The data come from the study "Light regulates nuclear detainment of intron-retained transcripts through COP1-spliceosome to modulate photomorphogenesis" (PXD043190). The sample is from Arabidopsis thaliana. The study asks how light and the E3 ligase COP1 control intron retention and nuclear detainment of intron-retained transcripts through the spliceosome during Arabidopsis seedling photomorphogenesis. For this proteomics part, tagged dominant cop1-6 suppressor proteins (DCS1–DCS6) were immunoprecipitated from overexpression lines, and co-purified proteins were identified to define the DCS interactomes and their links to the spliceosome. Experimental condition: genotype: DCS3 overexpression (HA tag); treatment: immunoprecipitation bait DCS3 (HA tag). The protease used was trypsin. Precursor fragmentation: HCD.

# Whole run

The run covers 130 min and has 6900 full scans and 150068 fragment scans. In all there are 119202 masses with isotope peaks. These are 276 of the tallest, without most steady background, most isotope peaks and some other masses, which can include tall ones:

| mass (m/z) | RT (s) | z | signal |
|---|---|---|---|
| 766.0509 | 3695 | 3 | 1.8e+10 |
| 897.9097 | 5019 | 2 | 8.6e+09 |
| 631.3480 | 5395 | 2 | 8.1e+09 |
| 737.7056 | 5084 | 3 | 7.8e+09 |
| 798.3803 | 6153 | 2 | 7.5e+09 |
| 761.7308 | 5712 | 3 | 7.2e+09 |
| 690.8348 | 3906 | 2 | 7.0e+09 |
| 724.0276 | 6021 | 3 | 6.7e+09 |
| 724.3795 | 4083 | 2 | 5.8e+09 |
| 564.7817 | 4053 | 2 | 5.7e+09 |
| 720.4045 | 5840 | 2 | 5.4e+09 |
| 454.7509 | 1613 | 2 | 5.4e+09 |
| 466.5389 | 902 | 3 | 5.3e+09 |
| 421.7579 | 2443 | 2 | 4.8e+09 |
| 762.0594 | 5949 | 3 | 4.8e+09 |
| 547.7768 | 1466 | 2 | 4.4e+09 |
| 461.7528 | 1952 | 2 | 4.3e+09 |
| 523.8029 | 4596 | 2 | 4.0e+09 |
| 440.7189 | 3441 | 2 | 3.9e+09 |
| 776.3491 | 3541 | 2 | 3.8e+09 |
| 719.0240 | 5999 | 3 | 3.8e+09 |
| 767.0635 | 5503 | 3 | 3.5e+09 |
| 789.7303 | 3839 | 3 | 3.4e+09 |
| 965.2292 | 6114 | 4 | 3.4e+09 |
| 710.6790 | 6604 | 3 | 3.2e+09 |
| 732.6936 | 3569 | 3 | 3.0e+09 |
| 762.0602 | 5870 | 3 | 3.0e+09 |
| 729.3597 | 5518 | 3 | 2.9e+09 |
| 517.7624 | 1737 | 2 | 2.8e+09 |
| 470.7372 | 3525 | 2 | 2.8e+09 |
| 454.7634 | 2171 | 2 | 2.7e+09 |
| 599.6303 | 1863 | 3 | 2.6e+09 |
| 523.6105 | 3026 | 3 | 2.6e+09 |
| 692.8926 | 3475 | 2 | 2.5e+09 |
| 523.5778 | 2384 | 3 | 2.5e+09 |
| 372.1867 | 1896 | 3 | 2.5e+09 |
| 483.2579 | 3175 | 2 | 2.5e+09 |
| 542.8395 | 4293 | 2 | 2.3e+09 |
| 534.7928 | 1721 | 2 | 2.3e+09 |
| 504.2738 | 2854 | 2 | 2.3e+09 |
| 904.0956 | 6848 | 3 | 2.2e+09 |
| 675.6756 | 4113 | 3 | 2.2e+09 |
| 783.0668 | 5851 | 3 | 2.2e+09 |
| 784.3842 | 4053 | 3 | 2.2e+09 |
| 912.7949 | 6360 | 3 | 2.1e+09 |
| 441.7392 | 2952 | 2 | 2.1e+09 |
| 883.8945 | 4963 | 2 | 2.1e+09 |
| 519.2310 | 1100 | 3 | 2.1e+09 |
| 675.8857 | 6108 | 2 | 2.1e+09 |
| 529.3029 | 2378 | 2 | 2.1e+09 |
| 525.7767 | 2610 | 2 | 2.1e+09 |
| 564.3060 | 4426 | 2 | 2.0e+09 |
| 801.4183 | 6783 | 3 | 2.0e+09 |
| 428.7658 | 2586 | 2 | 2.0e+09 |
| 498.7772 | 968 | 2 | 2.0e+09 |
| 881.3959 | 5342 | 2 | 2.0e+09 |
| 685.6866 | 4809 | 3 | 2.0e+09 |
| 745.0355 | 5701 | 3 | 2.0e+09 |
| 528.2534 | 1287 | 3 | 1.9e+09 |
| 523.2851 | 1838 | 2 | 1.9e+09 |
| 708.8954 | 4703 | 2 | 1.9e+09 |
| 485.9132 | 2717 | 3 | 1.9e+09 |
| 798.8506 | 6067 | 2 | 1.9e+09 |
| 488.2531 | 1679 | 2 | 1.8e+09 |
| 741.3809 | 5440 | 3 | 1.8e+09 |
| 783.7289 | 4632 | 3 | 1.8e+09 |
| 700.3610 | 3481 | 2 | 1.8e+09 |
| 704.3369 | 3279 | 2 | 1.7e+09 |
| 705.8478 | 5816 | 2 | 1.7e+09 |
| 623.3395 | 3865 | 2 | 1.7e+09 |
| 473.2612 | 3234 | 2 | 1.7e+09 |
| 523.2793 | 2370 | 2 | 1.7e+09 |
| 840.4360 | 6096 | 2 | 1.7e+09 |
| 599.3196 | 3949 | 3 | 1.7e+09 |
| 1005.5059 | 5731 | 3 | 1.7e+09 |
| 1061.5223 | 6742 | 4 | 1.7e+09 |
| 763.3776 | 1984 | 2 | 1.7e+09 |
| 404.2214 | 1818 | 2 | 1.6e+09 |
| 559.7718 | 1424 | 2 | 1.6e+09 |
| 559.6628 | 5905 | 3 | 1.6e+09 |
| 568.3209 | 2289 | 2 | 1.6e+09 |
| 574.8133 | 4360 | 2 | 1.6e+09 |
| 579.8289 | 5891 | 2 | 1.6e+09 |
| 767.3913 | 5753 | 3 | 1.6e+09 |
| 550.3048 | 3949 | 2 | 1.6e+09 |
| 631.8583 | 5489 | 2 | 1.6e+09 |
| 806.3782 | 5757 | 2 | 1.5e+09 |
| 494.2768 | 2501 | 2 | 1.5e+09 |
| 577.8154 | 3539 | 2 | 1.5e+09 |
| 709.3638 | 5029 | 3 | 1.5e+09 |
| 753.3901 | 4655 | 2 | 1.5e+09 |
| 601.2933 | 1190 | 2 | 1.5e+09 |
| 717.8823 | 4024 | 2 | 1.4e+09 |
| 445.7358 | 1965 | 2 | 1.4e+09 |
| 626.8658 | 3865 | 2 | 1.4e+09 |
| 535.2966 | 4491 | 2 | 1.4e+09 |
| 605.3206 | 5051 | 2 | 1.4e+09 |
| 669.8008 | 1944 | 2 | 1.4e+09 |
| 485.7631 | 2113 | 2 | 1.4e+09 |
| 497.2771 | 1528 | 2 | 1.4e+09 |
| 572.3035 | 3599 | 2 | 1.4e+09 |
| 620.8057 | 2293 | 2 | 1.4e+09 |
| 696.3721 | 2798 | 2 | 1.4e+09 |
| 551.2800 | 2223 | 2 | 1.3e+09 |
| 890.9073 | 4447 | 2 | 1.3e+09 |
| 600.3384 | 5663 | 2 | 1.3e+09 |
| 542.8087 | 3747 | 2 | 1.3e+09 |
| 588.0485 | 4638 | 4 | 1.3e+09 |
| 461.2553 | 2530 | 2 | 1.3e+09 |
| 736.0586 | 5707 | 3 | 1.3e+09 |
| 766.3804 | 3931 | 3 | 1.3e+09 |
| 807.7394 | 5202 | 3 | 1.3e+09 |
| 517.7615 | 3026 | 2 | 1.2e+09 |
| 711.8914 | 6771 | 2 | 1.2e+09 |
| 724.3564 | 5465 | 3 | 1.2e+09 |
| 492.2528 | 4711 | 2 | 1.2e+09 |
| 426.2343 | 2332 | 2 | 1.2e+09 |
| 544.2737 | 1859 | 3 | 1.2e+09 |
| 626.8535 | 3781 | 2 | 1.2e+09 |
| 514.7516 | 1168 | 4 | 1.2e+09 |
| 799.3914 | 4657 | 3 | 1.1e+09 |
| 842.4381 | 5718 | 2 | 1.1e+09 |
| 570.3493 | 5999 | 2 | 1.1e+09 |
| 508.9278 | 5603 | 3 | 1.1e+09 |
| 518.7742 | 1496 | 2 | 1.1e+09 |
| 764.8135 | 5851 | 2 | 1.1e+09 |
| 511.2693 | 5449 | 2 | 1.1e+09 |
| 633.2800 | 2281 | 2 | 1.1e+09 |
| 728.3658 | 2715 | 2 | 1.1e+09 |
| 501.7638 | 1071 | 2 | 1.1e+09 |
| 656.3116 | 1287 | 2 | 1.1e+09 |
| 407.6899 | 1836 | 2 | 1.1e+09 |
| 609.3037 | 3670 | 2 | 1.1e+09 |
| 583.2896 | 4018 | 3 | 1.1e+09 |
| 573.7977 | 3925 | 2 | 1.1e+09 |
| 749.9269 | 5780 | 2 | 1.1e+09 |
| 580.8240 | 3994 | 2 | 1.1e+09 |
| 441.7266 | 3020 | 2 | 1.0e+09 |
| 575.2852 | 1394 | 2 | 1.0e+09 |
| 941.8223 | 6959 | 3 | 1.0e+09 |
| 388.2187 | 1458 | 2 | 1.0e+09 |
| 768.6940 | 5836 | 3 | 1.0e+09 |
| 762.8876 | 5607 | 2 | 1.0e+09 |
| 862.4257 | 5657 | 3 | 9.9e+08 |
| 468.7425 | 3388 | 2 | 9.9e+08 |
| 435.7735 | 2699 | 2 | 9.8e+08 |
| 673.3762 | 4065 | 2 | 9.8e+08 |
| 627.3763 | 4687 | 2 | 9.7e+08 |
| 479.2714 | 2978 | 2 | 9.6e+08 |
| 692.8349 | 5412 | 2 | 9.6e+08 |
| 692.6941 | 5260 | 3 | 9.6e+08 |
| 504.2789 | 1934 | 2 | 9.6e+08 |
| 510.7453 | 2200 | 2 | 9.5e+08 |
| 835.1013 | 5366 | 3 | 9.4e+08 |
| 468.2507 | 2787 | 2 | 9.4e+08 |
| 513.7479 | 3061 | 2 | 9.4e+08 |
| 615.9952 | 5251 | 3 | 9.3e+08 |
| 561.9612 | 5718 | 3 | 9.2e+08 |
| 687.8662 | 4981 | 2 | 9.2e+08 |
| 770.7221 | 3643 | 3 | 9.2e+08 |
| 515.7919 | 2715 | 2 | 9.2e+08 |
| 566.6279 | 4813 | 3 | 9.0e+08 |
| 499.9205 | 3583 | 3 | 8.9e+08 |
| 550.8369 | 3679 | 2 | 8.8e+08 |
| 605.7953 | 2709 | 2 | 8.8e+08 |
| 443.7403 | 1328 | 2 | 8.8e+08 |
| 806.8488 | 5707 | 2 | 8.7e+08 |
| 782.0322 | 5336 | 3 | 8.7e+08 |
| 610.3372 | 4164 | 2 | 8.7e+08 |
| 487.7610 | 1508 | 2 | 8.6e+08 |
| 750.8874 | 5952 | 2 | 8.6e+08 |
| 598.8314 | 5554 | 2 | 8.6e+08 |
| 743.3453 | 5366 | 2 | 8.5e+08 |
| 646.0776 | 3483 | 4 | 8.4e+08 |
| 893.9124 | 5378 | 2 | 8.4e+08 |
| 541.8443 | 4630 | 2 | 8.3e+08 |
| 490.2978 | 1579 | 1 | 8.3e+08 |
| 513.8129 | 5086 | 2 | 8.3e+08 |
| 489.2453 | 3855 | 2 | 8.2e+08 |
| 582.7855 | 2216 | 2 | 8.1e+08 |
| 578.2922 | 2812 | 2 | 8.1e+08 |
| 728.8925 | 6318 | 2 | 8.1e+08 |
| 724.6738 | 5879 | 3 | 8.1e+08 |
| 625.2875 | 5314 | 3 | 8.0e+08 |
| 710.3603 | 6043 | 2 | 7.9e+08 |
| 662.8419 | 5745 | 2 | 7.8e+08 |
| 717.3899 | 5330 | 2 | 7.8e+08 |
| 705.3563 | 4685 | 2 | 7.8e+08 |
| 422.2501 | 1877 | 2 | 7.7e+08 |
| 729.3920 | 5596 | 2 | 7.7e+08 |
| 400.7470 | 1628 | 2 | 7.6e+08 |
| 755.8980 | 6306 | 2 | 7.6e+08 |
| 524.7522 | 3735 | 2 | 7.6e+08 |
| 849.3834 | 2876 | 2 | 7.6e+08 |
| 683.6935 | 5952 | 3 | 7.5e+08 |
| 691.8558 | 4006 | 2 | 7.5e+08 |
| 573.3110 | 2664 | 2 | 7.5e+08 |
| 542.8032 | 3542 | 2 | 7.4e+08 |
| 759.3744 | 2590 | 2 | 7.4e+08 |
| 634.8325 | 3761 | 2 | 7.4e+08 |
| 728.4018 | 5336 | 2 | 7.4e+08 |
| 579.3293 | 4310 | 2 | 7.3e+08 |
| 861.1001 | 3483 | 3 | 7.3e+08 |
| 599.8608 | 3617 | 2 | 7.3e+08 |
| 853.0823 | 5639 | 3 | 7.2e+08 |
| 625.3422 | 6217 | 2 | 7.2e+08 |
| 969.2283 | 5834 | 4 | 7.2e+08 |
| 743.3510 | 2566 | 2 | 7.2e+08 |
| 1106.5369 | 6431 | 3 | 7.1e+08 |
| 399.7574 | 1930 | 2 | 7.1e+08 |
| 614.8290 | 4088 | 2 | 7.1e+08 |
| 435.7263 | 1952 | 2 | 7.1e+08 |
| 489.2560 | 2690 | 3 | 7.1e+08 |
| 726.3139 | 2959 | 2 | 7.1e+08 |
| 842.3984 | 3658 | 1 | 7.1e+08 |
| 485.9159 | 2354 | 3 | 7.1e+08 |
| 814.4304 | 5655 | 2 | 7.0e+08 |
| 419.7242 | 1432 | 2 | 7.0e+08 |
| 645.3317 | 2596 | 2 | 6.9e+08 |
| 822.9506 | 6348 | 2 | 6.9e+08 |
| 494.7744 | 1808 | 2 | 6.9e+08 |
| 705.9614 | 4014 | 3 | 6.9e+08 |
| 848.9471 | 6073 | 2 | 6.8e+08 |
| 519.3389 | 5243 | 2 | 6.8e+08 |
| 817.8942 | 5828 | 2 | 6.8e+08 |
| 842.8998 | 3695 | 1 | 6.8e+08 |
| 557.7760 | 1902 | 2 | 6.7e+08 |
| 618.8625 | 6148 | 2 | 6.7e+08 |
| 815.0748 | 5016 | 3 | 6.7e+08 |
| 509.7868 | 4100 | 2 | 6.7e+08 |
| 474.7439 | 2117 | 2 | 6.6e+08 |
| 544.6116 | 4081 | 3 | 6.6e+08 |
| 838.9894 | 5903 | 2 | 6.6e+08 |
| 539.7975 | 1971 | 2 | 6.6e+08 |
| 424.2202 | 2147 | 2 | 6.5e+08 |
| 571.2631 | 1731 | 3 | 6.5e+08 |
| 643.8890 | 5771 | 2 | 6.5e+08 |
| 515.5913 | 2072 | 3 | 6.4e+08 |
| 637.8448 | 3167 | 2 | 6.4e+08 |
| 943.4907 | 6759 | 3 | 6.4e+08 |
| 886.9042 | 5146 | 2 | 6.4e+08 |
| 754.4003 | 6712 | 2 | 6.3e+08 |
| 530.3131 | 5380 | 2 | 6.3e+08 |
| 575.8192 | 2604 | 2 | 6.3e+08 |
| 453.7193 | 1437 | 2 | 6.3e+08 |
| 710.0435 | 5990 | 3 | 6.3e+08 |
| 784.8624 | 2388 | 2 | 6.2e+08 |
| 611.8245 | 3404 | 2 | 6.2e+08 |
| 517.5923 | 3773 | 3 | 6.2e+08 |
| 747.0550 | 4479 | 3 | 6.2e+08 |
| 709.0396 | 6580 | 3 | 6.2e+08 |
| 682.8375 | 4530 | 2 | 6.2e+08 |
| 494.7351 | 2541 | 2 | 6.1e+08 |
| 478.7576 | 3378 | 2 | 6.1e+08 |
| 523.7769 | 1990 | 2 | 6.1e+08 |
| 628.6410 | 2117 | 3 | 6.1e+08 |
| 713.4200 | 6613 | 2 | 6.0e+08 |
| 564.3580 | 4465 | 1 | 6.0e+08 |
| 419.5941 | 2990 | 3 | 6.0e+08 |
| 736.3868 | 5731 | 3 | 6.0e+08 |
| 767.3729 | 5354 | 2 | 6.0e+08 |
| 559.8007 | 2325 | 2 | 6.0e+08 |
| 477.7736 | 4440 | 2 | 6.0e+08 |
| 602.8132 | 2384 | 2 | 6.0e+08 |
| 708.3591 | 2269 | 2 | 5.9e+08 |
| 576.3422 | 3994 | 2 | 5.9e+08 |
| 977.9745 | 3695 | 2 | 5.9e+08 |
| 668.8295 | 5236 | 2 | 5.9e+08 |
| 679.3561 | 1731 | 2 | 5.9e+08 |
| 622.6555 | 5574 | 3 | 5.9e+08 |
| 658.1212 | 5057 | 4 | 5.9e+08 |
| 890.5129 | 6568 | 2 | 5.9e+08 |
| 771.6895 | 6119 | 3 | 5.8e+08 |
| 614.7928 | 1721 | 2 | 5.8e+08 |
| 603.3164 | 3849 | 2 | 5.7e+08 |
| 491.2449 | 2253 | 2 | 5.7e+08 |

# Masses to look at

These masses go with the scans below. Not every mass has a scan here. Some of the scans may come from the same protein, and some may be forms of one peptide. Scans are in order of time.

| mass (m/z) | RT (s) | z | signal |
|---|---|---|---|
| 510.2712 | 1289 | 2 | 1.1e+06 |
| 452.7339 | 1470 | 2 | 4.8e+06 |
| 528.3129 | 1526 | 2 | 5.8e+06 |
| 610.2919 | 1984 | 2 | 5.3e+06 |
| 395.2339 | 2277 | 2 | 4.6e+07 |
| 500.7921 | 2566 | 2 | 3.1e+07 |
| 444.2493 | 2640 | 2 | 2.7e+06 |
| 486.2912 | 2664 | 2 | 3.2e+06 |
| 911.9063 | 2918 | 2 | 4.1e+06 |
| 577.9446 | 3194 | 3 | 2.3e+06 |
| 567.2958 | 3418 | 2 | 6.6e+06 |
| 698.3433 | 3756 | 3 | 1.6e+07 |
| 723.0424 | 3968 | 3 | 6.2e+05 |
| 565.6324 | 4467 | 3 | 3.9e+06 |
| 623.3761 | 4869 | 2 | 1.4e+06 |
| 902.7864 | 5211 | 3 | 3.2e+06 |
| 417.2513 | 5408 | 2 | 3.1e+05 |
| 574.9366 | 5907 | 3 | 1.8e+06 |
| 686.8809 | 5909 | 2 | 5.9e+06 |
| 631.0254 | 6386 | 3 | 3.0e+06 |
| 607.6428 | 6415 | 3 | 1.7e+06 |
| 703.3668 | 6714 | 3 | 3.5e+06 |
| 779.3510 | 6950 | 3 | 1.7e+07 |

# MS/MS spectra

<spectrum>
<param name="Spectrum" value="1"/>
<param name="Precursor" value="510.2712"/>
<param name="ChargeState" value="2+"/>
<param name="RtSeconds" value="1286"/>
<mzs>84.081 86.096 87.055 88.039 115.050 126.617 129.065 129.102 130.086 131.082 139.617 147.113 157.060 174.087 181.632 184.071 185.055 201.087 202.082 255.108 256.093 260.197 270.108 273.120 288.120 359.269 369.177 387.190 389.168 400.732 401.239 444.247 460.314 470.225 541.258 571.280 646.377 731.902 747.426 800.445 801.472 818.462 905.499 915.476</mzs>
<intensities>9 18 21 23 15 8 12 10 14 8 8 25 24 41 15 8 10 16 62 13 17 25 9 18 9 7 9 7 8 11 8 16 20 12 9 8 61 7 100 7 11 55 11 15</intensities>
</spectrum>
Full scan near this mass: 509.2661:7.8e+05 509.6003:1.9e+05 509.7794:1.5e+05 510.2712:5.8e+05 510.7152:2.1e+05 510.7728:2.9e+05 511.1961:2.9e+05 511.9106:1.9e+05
Possible peptides:
1. NSATGETVIK | near certain
Marked peaks: 747.43 y_7+, 202.08 b_2+, 646.38 y_6+, 818.46 y_8+, 174.09 a_2+, 260.20 y_2+, 147.11 y_1+, 87.06 a_1+, 460.31 y_4+, 273.12 b_3+, 86.10 imm. L/I, 256.09 b_3-NH3+, 444.25 y_9-H2O++, 130.09 y_1-NH3+, 255.11 b_3-H2O+, 400.73 y_8-H2O++, 905.50 y_9+, 129.10 y_1-H2O+, 185.06 b_2-NH3+, 288.12 internal TGE, 84.08 imm. K-NH3, 270.11 internal TGE-H2O, 184.07 b_2-H2O+, 389.17 internal TGET, 800.45 y_8-H2O+, 387.19 internal GETV, 359.27 y_3+

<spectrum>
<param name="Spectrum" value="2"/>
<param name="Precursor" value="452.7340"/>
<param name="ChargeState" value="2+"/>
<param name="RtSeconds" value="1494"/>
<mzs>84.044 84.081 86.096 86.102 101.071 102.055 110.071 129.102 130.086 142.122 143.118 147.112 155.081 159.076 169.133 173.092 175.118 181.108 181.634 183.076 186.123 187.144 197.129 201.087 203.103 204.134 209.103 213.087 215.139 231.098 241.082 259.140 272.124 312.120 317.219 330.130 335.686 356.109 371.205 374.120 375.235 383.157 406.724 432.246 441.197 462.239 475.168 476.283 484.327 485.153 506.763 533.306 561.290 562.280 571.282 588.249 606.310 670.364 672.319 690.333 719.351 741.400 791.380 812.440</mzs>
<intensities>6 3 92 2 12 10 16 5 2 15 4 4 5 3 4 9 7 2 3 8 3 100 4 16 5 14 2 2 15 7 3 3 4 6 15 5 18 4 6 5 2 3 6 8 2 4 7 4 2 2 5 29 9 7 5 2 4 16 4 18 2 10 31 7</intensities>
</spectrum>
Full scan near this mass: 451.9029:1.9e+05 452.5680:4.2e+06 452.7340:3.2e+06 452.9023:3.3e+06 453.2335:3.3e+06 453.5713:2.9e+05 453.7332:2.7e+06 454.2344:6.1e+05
Possible peptides:
1. ITEEDLGK | near certain
Marked peaks: 187.14 a_2+, 86.10 imm. L/I, 791.38 y_7+, 690.33 y_6+, 215.14 b_2+, 317.22 y_3+, 204.13 y_2+, 102.06 imm. E, 561.29 y_5+, 432.25 y_4+, 475.17 internal TEED, 231.10 internal TE, 84.04 imm. E-H2O, 129.10 y_1-H2O+, 203.10 internal TE-CO, 374.12 internal EED, 197.13 b_2-H2O+, 356.11 internal EED-H2O, 147.11 y_1+, 672.32 y_6-H2O+, 84.08 imm. K-NH3, 186.12 y_2-H2O+, 213.09 internal TE-H2O, 130.09 y_1-NH3+, 588.25 b_5+
Another precursor seems to contribute: TIEAEAAHGTVTR [z=3] - 175.12 y_1+, 375.24 y_3+, 476.28 y_4+, 533.31 y_5+, 670.36 y_6+, 741.40 y_7+, 812.44 y_8+

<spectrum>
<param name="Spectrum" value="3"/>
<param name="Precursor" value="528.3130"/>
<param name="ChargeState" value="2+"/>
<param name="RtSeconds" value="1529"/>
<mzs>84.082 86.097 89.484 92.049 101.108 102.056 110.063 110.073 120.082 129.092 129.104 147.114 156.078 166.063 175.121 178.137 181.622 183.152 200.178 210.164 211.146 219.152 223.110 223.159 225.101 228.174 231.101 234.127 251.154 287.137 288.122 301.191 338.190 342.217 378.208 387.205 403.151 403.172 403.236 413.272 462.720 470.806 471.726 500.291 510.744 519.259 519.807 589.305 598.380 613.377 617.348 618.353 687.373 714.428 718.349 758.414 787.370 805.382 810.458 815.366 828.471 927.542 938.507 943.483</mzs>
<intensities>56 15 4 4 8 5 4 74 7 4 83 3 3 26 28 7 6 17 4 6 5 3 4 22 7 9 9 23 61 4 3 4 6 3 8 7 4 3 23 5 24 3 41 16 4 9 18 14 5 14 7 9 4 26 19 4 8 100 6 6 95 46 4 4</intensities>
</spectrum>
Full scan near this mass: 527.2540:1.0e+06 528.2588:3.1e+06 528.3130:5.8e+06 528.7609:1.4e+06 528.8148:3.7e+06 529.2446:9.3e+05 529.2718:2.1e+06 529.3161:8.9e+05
Possible peptides:
1. KVNTLIRPD | near certain
Marked peaks: 828.47 y_7+, 84.08 imm. K-NH3, 927.54 y_8+, 714.43 y_6+, 519.81 precursor-NH3++, 500.29 y_4+, 86.10 imm. L/I, 613.38 y_5+, 228.17 b_2+, 231.10 y_2+, 101.11 a_1+, 387.21 y_3+, 810.46 y_7-H2O+, 210.16 b_2-H2O+, 211.15 b_2-NH3+, 413.27 b_7++, 200.18 a_2+, 342.22 b_3+

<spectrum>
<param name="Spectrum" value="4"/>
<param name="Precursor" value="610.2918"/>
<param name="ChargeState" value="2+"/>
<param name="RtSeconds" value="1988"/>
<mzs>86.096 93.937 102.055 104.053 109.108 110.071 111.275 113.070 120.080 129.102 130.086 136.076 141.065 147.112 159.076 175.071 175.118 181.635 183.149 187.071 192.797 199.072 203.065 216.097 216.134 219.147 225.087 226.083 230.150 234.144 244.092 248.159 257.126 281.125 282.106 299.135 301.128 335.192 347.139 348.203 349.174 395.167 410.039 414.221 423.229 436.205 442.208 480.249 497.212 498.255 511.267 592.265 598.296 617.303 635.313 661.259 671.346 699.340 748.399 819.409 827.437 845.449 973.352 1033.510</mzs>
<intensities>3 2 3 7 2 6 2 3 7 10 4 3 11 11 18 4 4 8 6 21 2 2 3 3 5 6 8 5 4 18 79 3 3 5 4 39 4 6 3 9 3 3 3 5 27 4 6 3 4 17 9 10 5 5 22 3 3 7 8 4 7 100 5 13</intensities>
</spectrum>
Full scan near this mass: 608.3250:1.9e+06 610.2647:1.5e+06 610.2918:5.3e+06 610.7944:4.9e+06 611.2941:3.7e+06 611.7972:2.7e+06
Possible peptides:
1. GEGMPLHYSTK | near certain
Marked peaks: 845.45 y_7+, 244.09 b_3+, 423.23 y_7++, 635.31 y_5+, 187.07 b_2+, 159.08 a_2+, 498.26 y_4+, 1033.51 y_9+, 147.11 y_1+, 129.10 y_1-H2O+, 511.27 internal PLHY, 348.20 internal PLH, 748.40 y_6+, 699.34 internal PLHYST, 827.44 y_7-H2O+, 104.05 imm. M, 335.19 y_3+, 110.07 imm. H, 598.30 internal PLHYS, 617.30 y_5-H2O+, 226.08 b_3-H2O+, 414.22 y_7-H2O++, 130.09 y_1-NH3+, 301.13 internal HY, 230.15 y_2-H2O+, 248.16 y_2+, 480.25 y_4-H2O+, 102.06 imm. E, 136.08 imm. Y, 216.10 a_3+, 86.10 imm. L/I

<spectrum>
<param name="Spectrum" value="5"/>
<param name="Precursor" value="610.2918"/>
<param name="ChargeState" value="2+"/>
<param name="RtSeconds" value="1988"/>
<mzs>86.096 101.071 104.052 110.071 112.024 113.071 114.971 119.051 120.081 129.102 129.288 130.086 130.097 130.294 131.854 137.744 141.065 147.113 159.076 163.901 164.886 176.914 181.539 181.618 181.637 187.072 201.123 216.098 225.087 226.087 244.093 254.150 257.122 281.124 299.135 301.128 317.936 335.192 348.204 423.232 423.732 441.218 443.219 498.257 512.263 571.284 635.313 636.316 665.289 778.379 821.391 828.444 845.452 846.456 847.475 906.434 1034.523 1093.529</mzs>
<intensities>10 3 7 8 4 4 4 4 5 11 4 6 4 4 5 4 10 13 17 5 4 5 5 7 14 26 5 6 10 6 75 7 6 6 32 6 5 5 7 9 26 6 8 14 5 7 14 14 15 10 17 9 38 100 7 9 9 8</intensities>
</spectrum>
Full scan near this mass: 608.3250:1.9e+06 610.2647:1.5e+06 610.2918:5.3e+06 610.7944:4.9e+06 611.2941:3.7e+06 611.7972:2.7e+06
The same precursor as scan 4 and at about the same time. Shared peaks include that scan's b_2+, b_3+, y_1+, y_3+, y_4+, y_5+, y_7+ and y_7++.
Possible peptides:
1. GEGMPLHYSTK | near certain
Marked peaks: 244.09 b_3+, 845.45 y_7+, 187.07 b_2+, 159.08 a_2+, 498.26 y_4+, 635.31 y_5+, 147.11 y_1+, 129.10 y_1-H2O+, 86.10 imm. L/I, 423.23 y_7++, 110.07 imm. H, 348.20 internal PLH, 104.05 imm. M, 130.09 y_1-NH3+, 216.10 a_3+, 335.19 y_3+

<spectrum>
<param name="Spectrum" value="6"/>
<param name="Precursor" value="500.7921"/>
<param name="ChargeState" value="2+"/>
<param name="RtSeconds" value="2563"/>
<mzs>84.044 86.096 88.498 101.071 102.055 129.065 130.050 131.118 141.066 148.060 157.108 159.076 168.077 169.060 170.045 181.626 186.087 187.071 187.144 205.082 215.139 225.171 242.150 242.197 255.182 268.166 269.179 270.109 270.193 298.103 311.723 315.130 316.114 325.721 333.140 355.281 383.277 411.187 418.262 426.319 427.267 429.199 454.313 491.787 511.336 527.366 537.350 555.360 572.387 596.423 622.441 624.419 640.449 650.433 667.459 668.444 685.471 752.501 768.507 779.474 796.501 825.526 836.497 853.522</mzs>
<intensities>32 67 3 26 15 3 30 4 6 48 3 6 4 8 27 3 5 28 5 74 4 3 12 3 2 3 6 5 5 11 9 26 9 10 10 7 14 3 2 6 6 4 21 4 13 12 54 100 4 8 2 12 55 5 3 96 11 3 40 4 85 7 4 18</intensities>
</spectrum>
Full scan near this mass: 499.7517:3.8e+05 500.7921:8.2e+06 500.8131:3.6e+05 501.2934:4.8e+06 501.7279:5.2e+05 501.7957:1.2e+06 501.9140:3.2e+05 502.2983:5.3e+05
Possible peptides: unidentified

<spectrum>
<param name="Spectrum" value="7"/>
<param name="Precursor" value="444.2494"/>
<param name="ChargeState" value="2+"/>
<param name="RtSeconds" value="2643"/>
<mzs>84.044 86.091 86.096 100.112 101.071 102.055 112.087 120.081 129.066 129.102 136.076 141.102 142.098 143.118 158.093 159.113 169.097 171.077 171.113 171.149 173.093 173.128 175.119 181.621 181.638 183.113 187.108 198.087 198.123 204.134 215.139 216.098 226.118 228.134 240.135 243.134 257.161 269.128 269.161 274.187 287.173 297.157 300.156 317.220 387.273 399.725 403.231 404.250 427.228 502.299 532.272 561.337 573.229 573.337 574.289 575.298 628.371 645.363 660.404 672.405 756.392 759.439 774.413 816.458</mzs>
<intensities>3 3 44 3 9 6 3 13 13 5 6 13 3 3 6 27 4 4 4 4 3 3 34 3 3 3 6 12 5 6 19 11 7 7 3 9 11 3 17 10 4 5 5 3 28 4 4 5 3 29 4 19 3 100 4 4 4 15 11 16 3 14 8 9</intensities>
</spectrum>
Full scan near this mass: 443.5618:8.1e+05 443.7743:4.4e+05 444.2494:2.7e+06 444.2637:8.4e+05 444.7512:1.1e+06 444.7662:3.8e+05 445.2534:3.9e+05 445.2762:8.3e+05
Possible peptides:
1. AGSVADLVR | near certain
Marked peaks: 573.34 y_5+, 86.10 imm. L/I, 175.12 y_1+, 502.30 y_4+, 387.27 y_3+, 159.11 internal SV-CO, 672.41 y_6+, 759.44 y_7+, 129.07 b_2+, 198.09 b_3-H2O+, 216.10 b_3+, 257.16 y_2-NH3+, 274.19 y_2+, 816.46 y_8+, 101.07 a_2+, 187.11 internal SV, 158.09 y_1-NH3+, 300.16 internal ADL, 297.16 b_4-H2O+, 399.73 y_8-H2O++, 169.10 internal SV-H2O, 171.11 internal VA, 287.17 y_5++, 143.12 internal VA-CO, 112.09 imm. R-NH3

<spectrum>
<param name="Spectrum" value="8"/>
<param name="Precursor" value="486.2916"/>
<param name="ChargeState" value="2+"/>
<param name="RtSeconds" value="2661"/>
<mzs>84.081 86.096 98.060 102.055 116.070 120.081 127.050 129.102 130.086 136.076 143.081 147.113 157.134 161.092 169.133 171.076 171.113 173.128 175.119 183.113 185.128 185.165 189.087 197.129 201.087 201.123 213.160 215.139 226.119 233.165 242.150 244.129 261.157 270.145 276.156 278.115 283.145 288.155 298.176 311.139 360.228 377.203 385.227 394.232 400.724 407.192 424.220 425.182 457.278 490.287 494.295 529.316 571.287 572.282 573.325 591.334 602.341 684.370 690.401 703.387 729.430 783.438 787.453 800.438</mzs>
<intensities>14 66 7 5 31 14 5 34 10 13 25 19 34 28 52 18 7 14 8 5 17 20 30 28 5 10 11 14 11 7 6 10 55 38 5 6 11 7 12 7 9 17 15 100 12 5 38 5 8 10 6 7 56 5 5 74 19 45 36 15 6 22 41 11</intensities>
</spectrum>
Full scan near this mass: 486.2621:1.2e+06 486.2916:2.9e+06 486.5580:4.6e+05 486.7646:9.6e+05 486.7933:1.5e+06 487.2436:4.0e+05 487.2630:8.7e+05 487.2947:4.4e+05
Possible peptides:
1. LAPVTLTEK | near certain
Marked peaks: 394.23 y_7++, 591.33 y_5+, 86.10 imm. L/I, 787.45 y_7+, 690.40 y_6+, 129.10 y_1-H2O+, 157.13 a_2+, 147.11 y_1+, 185.13 b_2+, 377.20 y_3+, 385.23 y_7-H2O++, 84.08 imm. K-NH3, 298.18 internal PVT, 130.09 y_1-NH3+, 490.29 y_4+, 102.06 imm. E, 573.33 y_5-H2O+, 276.16 y_2+

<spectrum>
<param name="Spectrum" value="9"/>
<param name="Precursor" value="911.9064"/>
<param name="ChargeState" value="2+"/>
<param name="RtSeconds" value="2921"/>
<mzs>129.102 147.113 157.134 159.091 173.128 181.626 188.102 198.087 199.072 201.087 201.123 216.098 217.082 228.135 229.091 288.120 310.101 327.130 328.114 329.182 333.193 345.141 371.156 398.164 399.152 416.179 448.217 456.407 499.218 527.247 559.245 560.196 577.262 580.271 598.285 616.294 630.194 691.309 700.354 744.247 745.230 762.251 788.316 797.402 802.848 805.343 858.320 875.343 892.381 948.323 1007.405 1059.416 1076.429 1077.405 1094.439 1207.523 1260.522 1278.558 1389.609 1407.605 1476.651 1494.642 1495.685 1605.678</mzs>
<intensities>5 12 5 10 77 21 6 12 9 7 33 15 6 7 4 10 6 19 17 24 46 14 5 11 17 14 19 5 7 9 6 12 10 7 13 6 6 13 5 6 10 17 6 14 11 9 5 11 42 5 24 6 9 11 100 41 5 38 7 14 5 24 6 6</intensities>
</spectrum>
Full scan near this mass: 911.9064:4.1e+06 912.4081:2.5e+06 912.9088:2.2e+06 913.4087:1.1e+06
Possible peptides:
1. TVQSEAISDSNNEDWK | near certain
Marked peaks: 1094.44 y_9+, 173.13 a_2+, 333.19 y_2+, 892.38 y_7+, 1207.52 y_10+, 1278.56 y_11+, 201.12 b_2+, 329.18 b_3+, 1494.64 y_13+, 1007.41 y_8+, 327.13 internal QSE-H2O, 448.22 y_3+, 216.10 internal QS, 1407.61 y_12+, 416.18 internal QSEA, 345.14 internal QSE, 691.31 y_5+, 598.29 b_6-H2O+, 198.09 internal QS-H2O, 147.11 y_1+, 1077.41 y_9-NH3+, 802.85 y_14-H2O++, 577.26 y_4+, 159.09 imm. W, 288.12 internal SEA, 199.07 internal SE-H2O, 527.25 b_5-H2O+, 1076.43 y_9-H2O+, 805.34 y_6+, 228.14 internal VQ, 201.09 internal EA, 616.29 b_6+, 188.10 internal QS-CO, 788.32 y_6-NH3+, 1605.68 y_14-NH3+, 217.08 internal SE, 129.10 y_1-H2O+, 229.09 internal NN

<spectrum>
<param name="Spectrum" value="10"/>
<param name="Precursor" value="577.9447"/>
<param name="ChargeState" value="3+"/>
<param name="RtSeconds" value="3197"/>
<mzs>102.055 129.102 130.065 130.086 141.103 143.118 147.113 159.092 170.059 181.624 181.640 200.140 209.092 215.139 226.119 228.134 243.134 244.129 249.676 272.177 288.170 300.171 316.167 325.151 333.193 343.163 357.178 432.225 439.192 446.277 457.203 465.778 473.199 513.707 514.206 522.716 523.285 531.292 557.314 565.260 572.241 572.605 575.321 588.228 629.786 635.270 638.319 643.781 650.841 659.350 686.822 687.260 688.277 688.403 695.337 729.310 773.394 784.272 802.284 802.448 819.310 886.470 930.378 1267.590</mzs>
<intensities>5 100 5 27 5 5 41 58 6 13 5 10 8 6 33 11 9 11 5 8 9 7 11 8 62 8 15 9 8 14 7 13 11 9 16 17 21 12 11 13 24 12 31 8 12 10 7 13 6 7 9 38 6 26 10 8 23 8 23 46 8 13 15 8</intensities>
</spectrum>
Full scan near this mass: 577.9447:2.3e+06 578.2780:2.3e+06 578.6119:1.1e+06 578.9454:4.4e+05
Possible peptides:
1. [Acetyl]-GDKNDDDKNIEIWK | near certain
Marked peaks: 129.10 y_1-H2O+, 333.19 y_2+, 159.09 imm. W, 802.45 y_6+, 147.11 y_1+, 687.26 b_6+, 575.32 y_4+, 130.09 y_1-NH3+, 688.40 y_5+, 802.28 b_7+, 523.29 y_8++, 522.72 b_9++, 514.21 b_9-NH3++, 930.38 b_8+, 357.18 internal NIE, 446.28 y_3+, 465.78 y_7++, 643.78 b_11++, 557.31 y_4-H2O+, 473.20 internal DKND, 228.13 internal NI, 316.17 y_2-NH3+, 244.13 internal DK, 635.27 b_11-NH3++, 695.34 y_11++, 200.14 internal NI-CO, 513.71 b_9-H2O++, 686.82 y_11-NH3++, 243.13 internal IE, 272.18 internal IW-CO, 325.15 b_3-H2O+, 784.27 b_7-H2O+, 343.16 b_3+, 439.19 b_4-H2O+, 638.32 y_10++, 457.20 b_4+, 300.17 internal IW, 215.14 internal IE-CO, 102.06 imm. E

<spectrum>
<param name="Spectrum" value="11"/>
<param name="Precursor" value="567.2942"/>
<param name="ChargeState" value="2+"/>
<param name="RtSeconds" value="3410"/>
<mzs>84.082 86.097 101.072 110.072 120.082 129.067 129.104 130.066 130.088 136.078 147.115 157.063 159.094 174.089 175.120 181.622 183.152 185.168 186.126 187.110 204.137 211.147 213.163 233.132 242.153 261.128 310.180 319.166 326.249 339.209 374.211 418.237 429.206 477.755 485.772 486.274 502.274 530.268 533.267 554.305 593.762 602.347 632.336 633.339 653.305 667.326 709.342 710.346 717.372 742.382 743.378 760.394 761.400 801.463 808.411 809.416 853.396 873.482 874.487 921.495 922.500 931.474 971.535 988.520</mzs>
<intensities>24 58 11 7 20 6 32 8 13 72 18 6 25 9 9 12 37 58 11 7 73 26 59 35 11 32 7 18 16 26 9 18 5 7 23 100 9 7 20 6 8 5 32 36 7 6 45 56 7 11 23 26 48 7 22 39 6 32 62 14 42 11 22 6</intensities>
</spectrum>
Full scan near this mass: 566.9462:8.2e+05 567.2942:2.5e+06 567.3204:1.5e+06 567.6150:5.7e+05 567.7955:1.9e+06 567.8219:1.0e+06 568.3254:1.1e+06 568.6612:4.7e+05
Possible peptides:
1. YPLQVDVDGK | near certain
Marked peaks: 204.14 y_2+, 136.08 imm. Y, 86.10 imm. L/I, 233.13 a_2+, 632.34 y_6+, 873.48 y_8+, 129.10 y_1-H2O+, 261.13 b_2+, 760.39 y_7+, 339.21 internal PLQ, 84.08 imm. K-NH3, 485.77 y_9++, 533.27 y_5+, 319.17 y_3+, 147.12 y_1+, 418.24 y_4+, 130.09 y_1-NH3+, 742.38 y_7-H2O+, 186.13 y_2-H2O+, 101.07 imm. Q, 502.27 b_4+, 374.21 b_3+, 187.11 y_2-NH3+, 429.21 internal VDVD

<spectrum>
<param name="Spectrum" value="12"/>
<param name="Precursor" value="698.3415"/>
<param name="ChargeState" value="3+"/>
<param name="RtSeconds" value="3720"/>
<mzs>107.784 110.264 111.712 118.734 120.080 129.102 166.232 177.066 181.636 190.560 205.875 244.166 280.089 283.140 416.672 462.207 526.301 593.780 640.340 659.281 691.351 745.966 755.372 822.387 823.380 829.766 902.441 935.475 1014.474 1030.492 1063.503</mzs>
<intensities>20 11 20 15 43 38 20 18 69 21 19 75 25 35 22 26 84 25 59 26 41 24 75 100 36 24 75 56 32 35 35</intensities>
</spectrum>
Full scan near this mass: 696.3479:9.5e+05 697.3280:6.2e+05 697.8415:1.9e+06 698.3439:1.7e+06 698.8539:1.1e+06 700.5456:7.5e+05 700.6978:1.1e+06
Possible peptides:
1. KTPNSYMLQQFDNPANPK | near certain
Marked peaks: 822.39 b_7+, 526.30 y_5+, 244.17 y_2+, 902.44 y_8+, 755.37 y_7+, 640.34 y_6+, 935.48 b_8+, 120.08 imm. F, 691.35 b_6+, 129.10 y_1-H2O+, 283.14 internal NPA, 1063.50 b_9+, 1030.49 y_9+

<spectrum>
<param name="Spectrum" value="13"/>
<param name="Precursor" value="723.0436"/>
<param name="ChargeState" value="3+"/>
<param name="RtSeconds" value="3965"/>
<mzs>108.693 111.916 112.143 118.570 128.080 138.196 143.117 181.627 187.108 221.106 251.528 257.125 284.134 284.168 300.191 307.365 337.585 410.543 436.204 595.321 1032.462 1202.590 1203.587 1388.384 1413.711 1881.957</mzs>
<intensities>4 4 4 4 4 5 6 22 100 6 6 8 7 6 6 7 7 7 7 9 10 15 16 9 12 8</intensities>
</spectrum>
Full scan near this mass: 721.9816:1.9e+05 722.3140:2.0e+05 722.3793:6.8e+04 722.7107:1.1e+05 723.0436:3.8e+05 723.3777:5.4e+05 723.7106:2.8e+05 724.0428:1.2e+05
Possible peptides: no peptide assigned

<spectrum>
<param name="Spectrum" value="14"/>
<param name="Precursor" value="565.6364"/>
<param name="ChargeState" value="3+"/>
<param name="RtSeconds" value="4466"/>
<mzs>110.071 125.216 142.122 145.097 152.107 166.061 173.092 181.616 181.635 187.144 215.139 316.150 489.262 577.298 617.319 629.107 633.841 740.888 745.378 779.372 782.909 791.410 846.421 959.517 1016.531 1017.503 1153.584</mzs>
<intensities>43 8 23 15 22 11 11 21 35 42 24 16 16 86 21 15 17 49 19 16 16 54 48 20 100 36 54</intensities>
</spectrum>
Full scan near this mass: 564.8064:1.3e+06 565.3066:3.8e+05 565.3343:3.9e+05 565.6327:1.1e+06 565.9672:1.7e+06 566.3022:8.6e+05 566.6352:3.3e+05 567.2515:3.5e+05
Possible peptides:
1. LTDVIHGITQQQWR | near certain
Marked peaks: 1016.53 y_8+, 577.30 y_9++, 791.41 y_13++, 1153.58 y_9+, 740.89 y_12++, 846.42 y_6+, 110.07 imm. H, 187.14 a_2+, 215.14 b_2+, 617.32 y_4+, 959.52 y_7+, 745.38 y_5+, 633.84 y_10++, 782.91 y_13-NH3++, 316.15 internal TDV, 489.26 y_3+

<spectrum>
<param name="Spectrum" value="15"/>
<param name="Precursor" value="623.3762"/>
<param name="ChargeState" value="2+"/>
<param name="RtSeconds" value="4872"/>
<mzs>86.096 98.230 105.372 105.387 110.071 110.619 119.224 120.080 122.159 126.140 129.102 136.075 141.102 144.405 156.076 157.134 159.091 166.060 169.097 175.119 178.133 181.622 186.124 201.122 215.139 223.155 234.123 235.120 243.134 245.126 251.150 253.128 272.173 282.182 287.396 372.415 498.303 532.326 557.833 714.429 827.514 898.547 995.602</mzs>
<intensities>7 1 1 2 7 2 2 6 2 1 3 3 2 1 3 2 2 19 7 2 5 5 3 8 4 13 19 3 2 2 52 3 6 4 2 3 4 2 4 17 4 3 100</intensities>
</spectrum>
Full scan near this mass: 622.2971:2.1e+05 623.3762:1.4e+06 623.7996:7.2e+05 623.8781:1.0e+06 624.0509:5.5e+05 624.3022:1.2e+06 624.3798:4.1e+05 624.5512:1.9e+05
Possible peptides:
1. LHPALPFVVPR | near certain
Marked peaks: 995.60 y_9+, 251.15 b_2+, 714.43 y_6+, 223.16 a_2+, 110.07 imm. H, 169.10 internal PA, 86.10 imm. L/I, 120.08 imm. F, 272.17 y_2+, 827.51 y_7+, 498.30 y_9++, 282.18 internal PAL, 235.12 internal HP, 898.55 y_8+, 532.33 b_5+, 175.12 y_1+, 141.10 internal PA-CO, 245.13 internal PF

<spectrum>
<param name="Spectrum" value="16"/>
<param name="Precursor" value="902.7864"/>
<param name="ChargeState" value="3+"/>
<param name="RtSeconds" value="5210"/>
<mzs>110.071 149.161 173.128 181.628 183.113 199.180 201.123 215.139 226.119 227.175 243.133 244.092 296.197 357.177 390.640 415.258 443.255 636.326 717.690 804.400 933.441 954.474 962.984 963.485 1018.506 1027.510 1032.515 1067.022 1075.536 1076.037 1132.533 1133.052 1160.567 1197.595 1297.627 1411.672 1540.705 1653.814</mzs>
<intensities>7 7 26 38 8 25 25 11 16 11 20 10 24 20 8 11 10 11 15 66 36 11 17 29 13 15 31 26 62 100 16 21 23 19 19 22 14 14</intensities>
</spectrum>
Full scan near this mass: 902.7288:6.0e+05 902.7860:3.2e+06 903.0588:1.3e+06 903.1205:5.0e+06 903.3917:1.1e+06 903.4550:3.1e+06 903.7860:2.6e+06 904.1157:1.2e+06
Possible peptides:
1. LSIENPQGTLLENHQVEPASTSWR | near certain
Marked peaks: 1076.04 y_19++ M+1, 804.40 y_7+, 1075.54 y_19++, 933.44 y_8+, 1032.52 y_9+, 963.49 y_17++ M+1, 173.13 a_2+, 1067.02 y_19-NH3++, 199.18 internal LL-CO, 201.12 b_2+, 296.20 b_3-H2O+, 1160.57 y_10+, 1411.67 y_12+, 243.13 internal IE, 357.18 internal IEN, 1297.63 y_11+, 962.98 y_17++, 226.12 internal PQ, 1027.51 b_19-NH3++, 1540.71 y_13+, 1653.81 y_14+, 1018.51 y_18-NH3++, 215.14 internal TL, 227.18 internal LL, 954.47 y_17-NH3++, 415.26 a_4+, 443.26 b_4+, 244.09 internal EN, 183.11 b_2-H2O+, 110.07 imm. H

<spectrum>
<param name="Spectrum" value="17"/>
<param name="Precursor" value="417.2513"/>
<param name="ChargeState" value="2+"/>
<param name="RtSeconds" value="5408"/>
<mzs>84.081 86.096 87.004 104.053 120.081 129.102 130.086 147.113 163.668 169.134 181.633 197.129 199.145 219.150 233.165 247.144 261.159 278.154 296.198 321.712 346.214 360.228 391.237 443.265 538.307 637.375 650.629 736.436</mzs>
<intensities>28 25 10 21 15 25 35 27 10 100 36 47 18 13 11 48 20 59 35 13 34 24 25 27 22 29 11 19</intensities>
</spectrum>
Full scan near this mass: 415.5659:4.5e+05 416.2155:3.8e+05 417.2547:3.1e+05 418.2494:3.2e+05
Possible peptides:
1. PVVFLMK | near certain
Marked peaks: 169.13 a_2+, 278.15 y_2+, 247.14 internal VF, 197.13 b_2+, 296.20 b_3+, 130.09 y_1-NH3+, 346.21 internal VVF, 637.38 y_5+, 84.08 imm. K-NH3, 443.27 b_4+, 147.11 y_1+, 129.10 y_1-H2O+, 391.24 y_3+, 86.10 imm. L/I, 360.23 internal VFL, 538.31 y_4+, 104.05 imm. M, 261.16 internal FL, 199.15 internal VV, 120.08 imm. F, 219.15 internal VF-CO, 233.17 internal FL-CO

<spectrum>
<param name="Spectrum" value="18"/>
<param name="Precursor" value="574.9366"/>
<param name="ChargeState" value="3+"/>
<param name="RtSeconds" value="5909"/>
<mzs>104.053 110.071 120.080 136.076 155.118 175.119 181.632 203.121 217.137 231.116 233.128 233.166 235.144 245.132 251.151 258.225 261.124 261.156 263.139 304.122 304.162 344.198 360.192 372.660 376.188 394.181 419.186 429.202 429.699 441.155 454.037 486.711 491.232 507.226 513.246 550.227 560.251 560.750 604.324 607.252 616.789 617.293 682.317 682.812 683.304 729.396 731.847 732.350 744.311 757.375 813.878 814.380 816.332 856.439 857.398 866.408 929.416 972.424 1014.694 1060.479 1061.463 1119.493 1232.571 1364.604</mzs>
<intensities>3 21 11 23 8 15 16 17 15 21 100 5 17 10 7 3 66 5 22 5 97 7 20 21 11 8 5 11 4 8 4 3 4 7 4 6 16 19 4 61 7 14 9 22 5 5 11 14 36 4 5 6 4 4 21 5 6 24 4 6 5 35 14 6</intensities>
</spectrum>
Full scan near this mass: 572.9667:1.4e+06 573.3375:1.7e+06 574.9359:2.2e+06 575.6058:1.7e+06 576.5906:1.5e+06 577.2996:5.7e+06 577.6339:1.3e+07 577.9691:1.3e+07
Possible peptides: unidentified

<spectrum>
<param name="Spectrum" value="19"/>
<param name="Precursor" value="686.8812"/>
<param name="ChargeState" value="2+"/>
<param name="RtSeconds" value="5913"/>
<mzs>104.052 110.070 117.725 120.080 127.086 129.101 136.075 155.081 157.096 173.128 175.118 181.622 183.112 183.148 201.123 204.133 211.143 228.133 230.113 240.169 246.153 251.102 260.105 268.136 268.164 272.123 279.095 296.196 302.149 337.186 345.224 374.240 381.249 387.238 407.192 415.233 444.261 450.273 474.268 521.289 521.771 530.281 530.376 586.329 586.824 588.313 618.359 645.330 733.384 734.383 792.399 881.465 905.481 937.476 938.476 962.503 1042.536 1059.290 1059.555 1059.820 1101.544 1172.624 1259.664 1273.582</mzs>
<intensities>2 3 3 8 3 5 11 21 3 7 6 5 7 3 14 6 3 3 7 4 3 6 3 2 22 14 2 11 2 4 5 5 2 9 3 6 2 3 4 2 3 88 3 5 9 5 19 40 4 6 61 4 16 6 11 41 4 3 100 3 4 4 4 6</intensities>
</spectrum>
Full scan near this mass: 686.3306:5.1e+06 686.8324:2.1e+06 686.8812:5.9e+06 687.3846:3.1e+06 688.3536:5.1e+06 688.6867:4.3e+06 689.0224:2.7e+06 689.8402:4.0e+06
Possible peptides:
1. ISLPGLFGNEVAR | near certain
Marked peaks: 1059.56 y_10+, 530.28 y_10++, 792.40 y_7+, 962.50 y_9+, 645.33 y_6+, 268.16 internal LPG, 155.08 internal PG, 905.48 y_8+, 201.12 b_2+, 296.20 b_3-H2O+, 586.82 y_11++, 120.08 imm. F, 183.11 b_2-H2O+, 173.13 a_2+, 415.23 internal PGLF, 175.12 y_1+, 588.31 y_5+, 345.22 y_3+, 1259.66 y_12+, 1042.54 y_10-NH3+, 474.27 y_4+, 183.15 internal LP-CO, 246.15 y_2+, 211.14 internal LP, 521.77 y_10-NH3++, 450.27 b_5-H2O+, 127.09 internal PG-CO, 381.25 internal LPGL

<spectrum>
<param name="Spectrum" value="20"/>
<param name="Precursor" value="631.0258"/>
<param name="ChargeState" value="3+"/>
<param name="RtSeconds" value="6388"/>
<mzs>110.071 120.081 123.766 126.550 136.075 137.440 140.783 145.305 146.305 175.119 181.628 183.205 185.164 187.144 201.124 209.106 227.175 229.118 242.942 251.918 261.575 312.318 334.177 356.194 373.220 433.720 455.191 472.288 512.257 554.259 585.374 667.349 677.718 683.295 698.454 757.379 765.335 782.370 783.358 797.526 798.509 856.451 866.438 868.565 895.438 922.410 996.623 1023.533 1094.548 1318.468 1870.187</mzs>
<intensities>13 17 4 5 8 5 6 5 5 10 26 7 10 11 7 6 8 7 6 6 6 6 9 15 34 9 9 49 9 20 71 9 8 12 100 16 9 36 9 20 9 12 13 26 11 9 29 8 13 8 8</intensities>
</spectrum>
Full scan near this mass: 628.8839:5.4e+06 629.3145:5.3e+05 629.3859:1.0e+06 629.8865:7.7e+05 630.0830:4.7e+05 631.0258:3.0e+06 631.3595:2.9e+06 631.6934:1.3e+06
Possible peptides:
1. IDPENNVIQAVILVPTR | near certain
Marked peaks: 698.45 y_6+, 585.37 y_5+, 472.29 y_4+, 782.37 b_7+, 373.22 y_3+, 996.62 y_9+, 868.57 y_8+, 797.53 y_7+, 554.26 internal PENNV, 356.19 y_3-NH3+, 1094.55 b_10+, 683.30 b_6+, 175.12 y_1+, 455.19 internal PENN, 765.34 b_7-NH3+, 227.18 internal IL, 229.12 b_2+, 201.12 a_2+

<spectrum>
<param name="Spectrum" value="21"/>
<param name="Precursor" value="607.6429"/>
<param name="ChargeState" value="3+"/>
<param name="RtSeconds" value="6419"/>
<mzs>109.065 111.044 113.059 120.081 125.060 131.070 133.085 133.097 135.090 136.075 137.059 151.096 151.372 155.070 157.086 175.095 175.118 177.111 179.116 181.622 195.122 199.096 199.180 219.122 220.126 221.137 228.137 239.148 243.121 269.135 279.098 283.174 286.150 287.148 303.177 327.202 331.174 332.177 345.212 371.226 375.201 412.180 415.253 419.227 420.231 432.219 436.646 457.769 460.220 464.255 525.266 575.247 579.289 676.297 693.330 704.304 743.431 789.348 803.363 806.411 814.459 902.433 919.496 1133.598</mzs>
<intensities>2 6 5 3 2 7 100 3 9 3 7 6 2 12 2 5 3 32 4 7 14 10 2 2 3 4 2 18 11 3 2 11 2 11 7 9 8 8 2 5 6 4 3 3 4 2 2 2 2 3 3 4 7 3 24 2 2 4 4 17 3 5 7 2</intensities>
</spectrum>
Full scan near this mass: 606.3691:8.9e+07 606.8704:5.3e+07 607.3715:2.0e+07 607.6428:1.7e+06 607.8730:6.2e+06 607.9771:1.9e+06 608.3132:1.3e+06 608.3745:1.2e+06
Possible peptides:
1. IDGPAAYDVLINFEQR | near certain
Marked peaks: 693.33 y_5+, 806.41 y_6+, 303.18 y_2+, 579.29 y_4+, 919.50 y_7+, 902.43 b_9+, 803.36 b_8+, 120.08 imm. F, 136.08 imm. Y, 525.27 b_6+, 676.30 y_5-NH3+, 175.12 y_1+, 432.22 y_3+, 286.15 y_2-NH3+, 1133.60 y_9+

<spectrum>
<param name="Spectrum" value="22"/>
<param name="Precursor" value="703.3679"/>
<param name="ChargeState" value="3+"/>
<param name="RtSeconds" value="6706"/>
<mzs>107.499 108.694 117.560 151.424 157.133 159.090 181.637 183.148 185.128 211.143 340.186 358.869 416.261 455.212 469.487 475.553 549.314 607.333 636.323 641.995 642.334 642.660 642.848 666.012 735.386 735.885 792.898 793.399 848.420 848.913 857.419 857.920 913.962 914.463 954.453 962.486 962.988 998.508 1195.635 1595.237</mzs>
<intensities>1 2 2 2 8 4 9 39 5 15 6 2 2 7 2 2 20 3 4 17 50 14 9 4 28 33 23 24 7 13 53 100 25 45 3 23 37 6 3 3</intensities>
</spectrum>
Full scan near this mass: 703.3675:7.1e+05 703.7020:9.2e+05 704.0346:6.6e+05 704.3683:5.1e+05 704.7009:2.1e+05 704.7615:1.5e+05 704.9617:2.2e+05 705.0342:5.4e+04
Possible peptides:
1. LAPIEDWADLWRPELAGR | very likely
Marked peaks: 857.92 y_14++ M+1, 857.42 y_14++, 914.46 y_15++ M+1, 183.15 internal PI-CO, 962.99 y_16++ M+1, 735.89 y_12++ M+1, 735.39 y_12++, 913.96 y_15++, 793.40 y_13++ M+1, 962.49 y_16++, 792.90 y_13++, 549.31 y_9++, 642.00 y_16+++, 211.14 internal PI, 848.91 y_14-NH3++, 157.13 a_2+, 455.21 internal PIED, 848.42 y_14-H2O++, 340.19 internal PIE, 185.13 b_2+, 159.09 imm. W, 416.26 y_4+

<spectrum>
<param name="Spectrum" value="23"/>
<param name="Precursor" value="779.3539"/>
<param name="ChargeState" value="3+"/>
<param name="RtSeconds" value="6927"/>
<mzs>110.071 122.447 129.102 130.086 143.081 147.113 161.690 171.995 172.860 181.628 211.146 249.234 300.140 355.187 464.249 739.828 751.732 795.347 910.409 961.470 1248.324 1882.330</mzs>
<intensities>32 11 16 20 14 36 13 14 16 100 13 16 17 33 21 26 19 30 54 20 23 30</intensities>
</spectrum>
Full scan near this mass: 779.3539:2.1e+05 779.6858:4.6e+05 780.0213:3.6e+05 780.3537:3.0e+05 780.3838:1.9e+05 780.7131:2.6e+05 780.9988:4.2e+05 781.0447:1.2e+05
Possible peptides: none found

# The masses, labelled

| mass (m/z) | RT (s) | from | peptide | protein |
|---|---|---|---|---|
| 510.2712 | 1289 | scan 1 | NSATGETVIK | ERF1-1 |
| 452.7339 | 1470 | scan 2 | ITEEDLGK | CYP71B2 |
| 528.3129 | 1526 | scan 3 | KVNTLIRPD | RPL23AA (or a close relative) |
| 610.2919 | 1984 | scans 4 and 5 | GEGMPLHYSTK | ERDJ3B |
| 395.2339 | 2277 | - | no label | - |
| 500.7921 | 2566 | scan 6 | no label | - |
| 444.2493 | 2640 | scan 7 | AGSVADLVR | MCD1 |
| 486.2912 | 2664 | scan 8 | LAPVTLTEK | MCD1 |
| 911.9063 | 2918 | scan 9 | TVQSEAISDSNNEDWK | RH6 |
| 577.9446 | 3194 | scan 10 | [Acetyl]-GDKNDDDKNIEIWK | ERF1-1 |
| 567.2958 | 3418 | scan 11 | YPLQVDVDGK | PLDDELTA |
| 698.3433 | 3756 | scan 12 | KTPNSYMLQQFDNPANPK | OASB |
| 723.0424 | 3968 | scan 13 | no label | - |
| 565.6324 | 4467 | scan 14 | LTDVIHGITQQQWR | ATRADA |
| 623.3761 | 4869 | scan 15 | LHPALPFVVPR | CYP71B2 |
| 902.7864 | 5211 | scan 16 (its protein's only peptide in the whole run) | LSIENPQGTLLENHQVEPASTSWR | HDA5 (rests on one peptide) |
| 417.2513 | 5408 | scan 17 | PVVFLMK | MCD1 |
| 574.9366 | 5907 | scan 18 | no label | - |
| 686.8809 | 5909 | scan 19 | ISLPGLFGNEVAR | ATRADA |
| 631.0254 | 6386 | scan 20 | IDPENNVIQAVILVPTR | RH6 |
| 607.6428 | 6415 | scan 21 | IDGPAAYDVLINFEQR | PLDDELTA |
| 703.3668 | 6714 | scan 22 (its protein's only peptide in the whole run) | LAPIEDWADLWRPELAGR | T8E3.6 (rests on one peptide) |
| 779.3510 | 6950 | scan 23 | no label | - |

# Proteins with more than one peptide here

- Scans 1 and 10: 2 peptides of Eukaryotic peptide chain release factor subunit 1-1 (ERF1-1, Q39097). These scans cover residues 2-15 and 336-345 of its 436 residues.
- Scans 2 and 15: 2 peptides of Cytochrome P450 71B2 (CYP71B2, O65788). These scans cover residues 345-352 and 366-376 of its 502 residues.
- Scans 7, 8 and 17: 3 peptides of Protein MULTIPLE CHLOROPLAST DIVISION SITE 1 (MCD1, Q8GWA7). These scans cover residues 106-112, 148-156 and 201-209 of its 349 residues.
- Scans 9 and 20: 2 peptides of DEAD-box ATP-dependent RNA helicase 6 (RH6, Q94BV4). These scans cover residues 116-131 and 216-232 of its 528 residues.
- Scans 11 and 21: 2 peptides of Phospholipase D delta (PLDDELTA, Q9C5Y0). These scans cover residues 446-461 and 828-837 of its 868 residues.
- Scans 14 and 19: 2 peptides of DNA repair protein RadA-like protein (ATRADA, F4K8X8). These scans cover residues 217-243 of its 627 residues.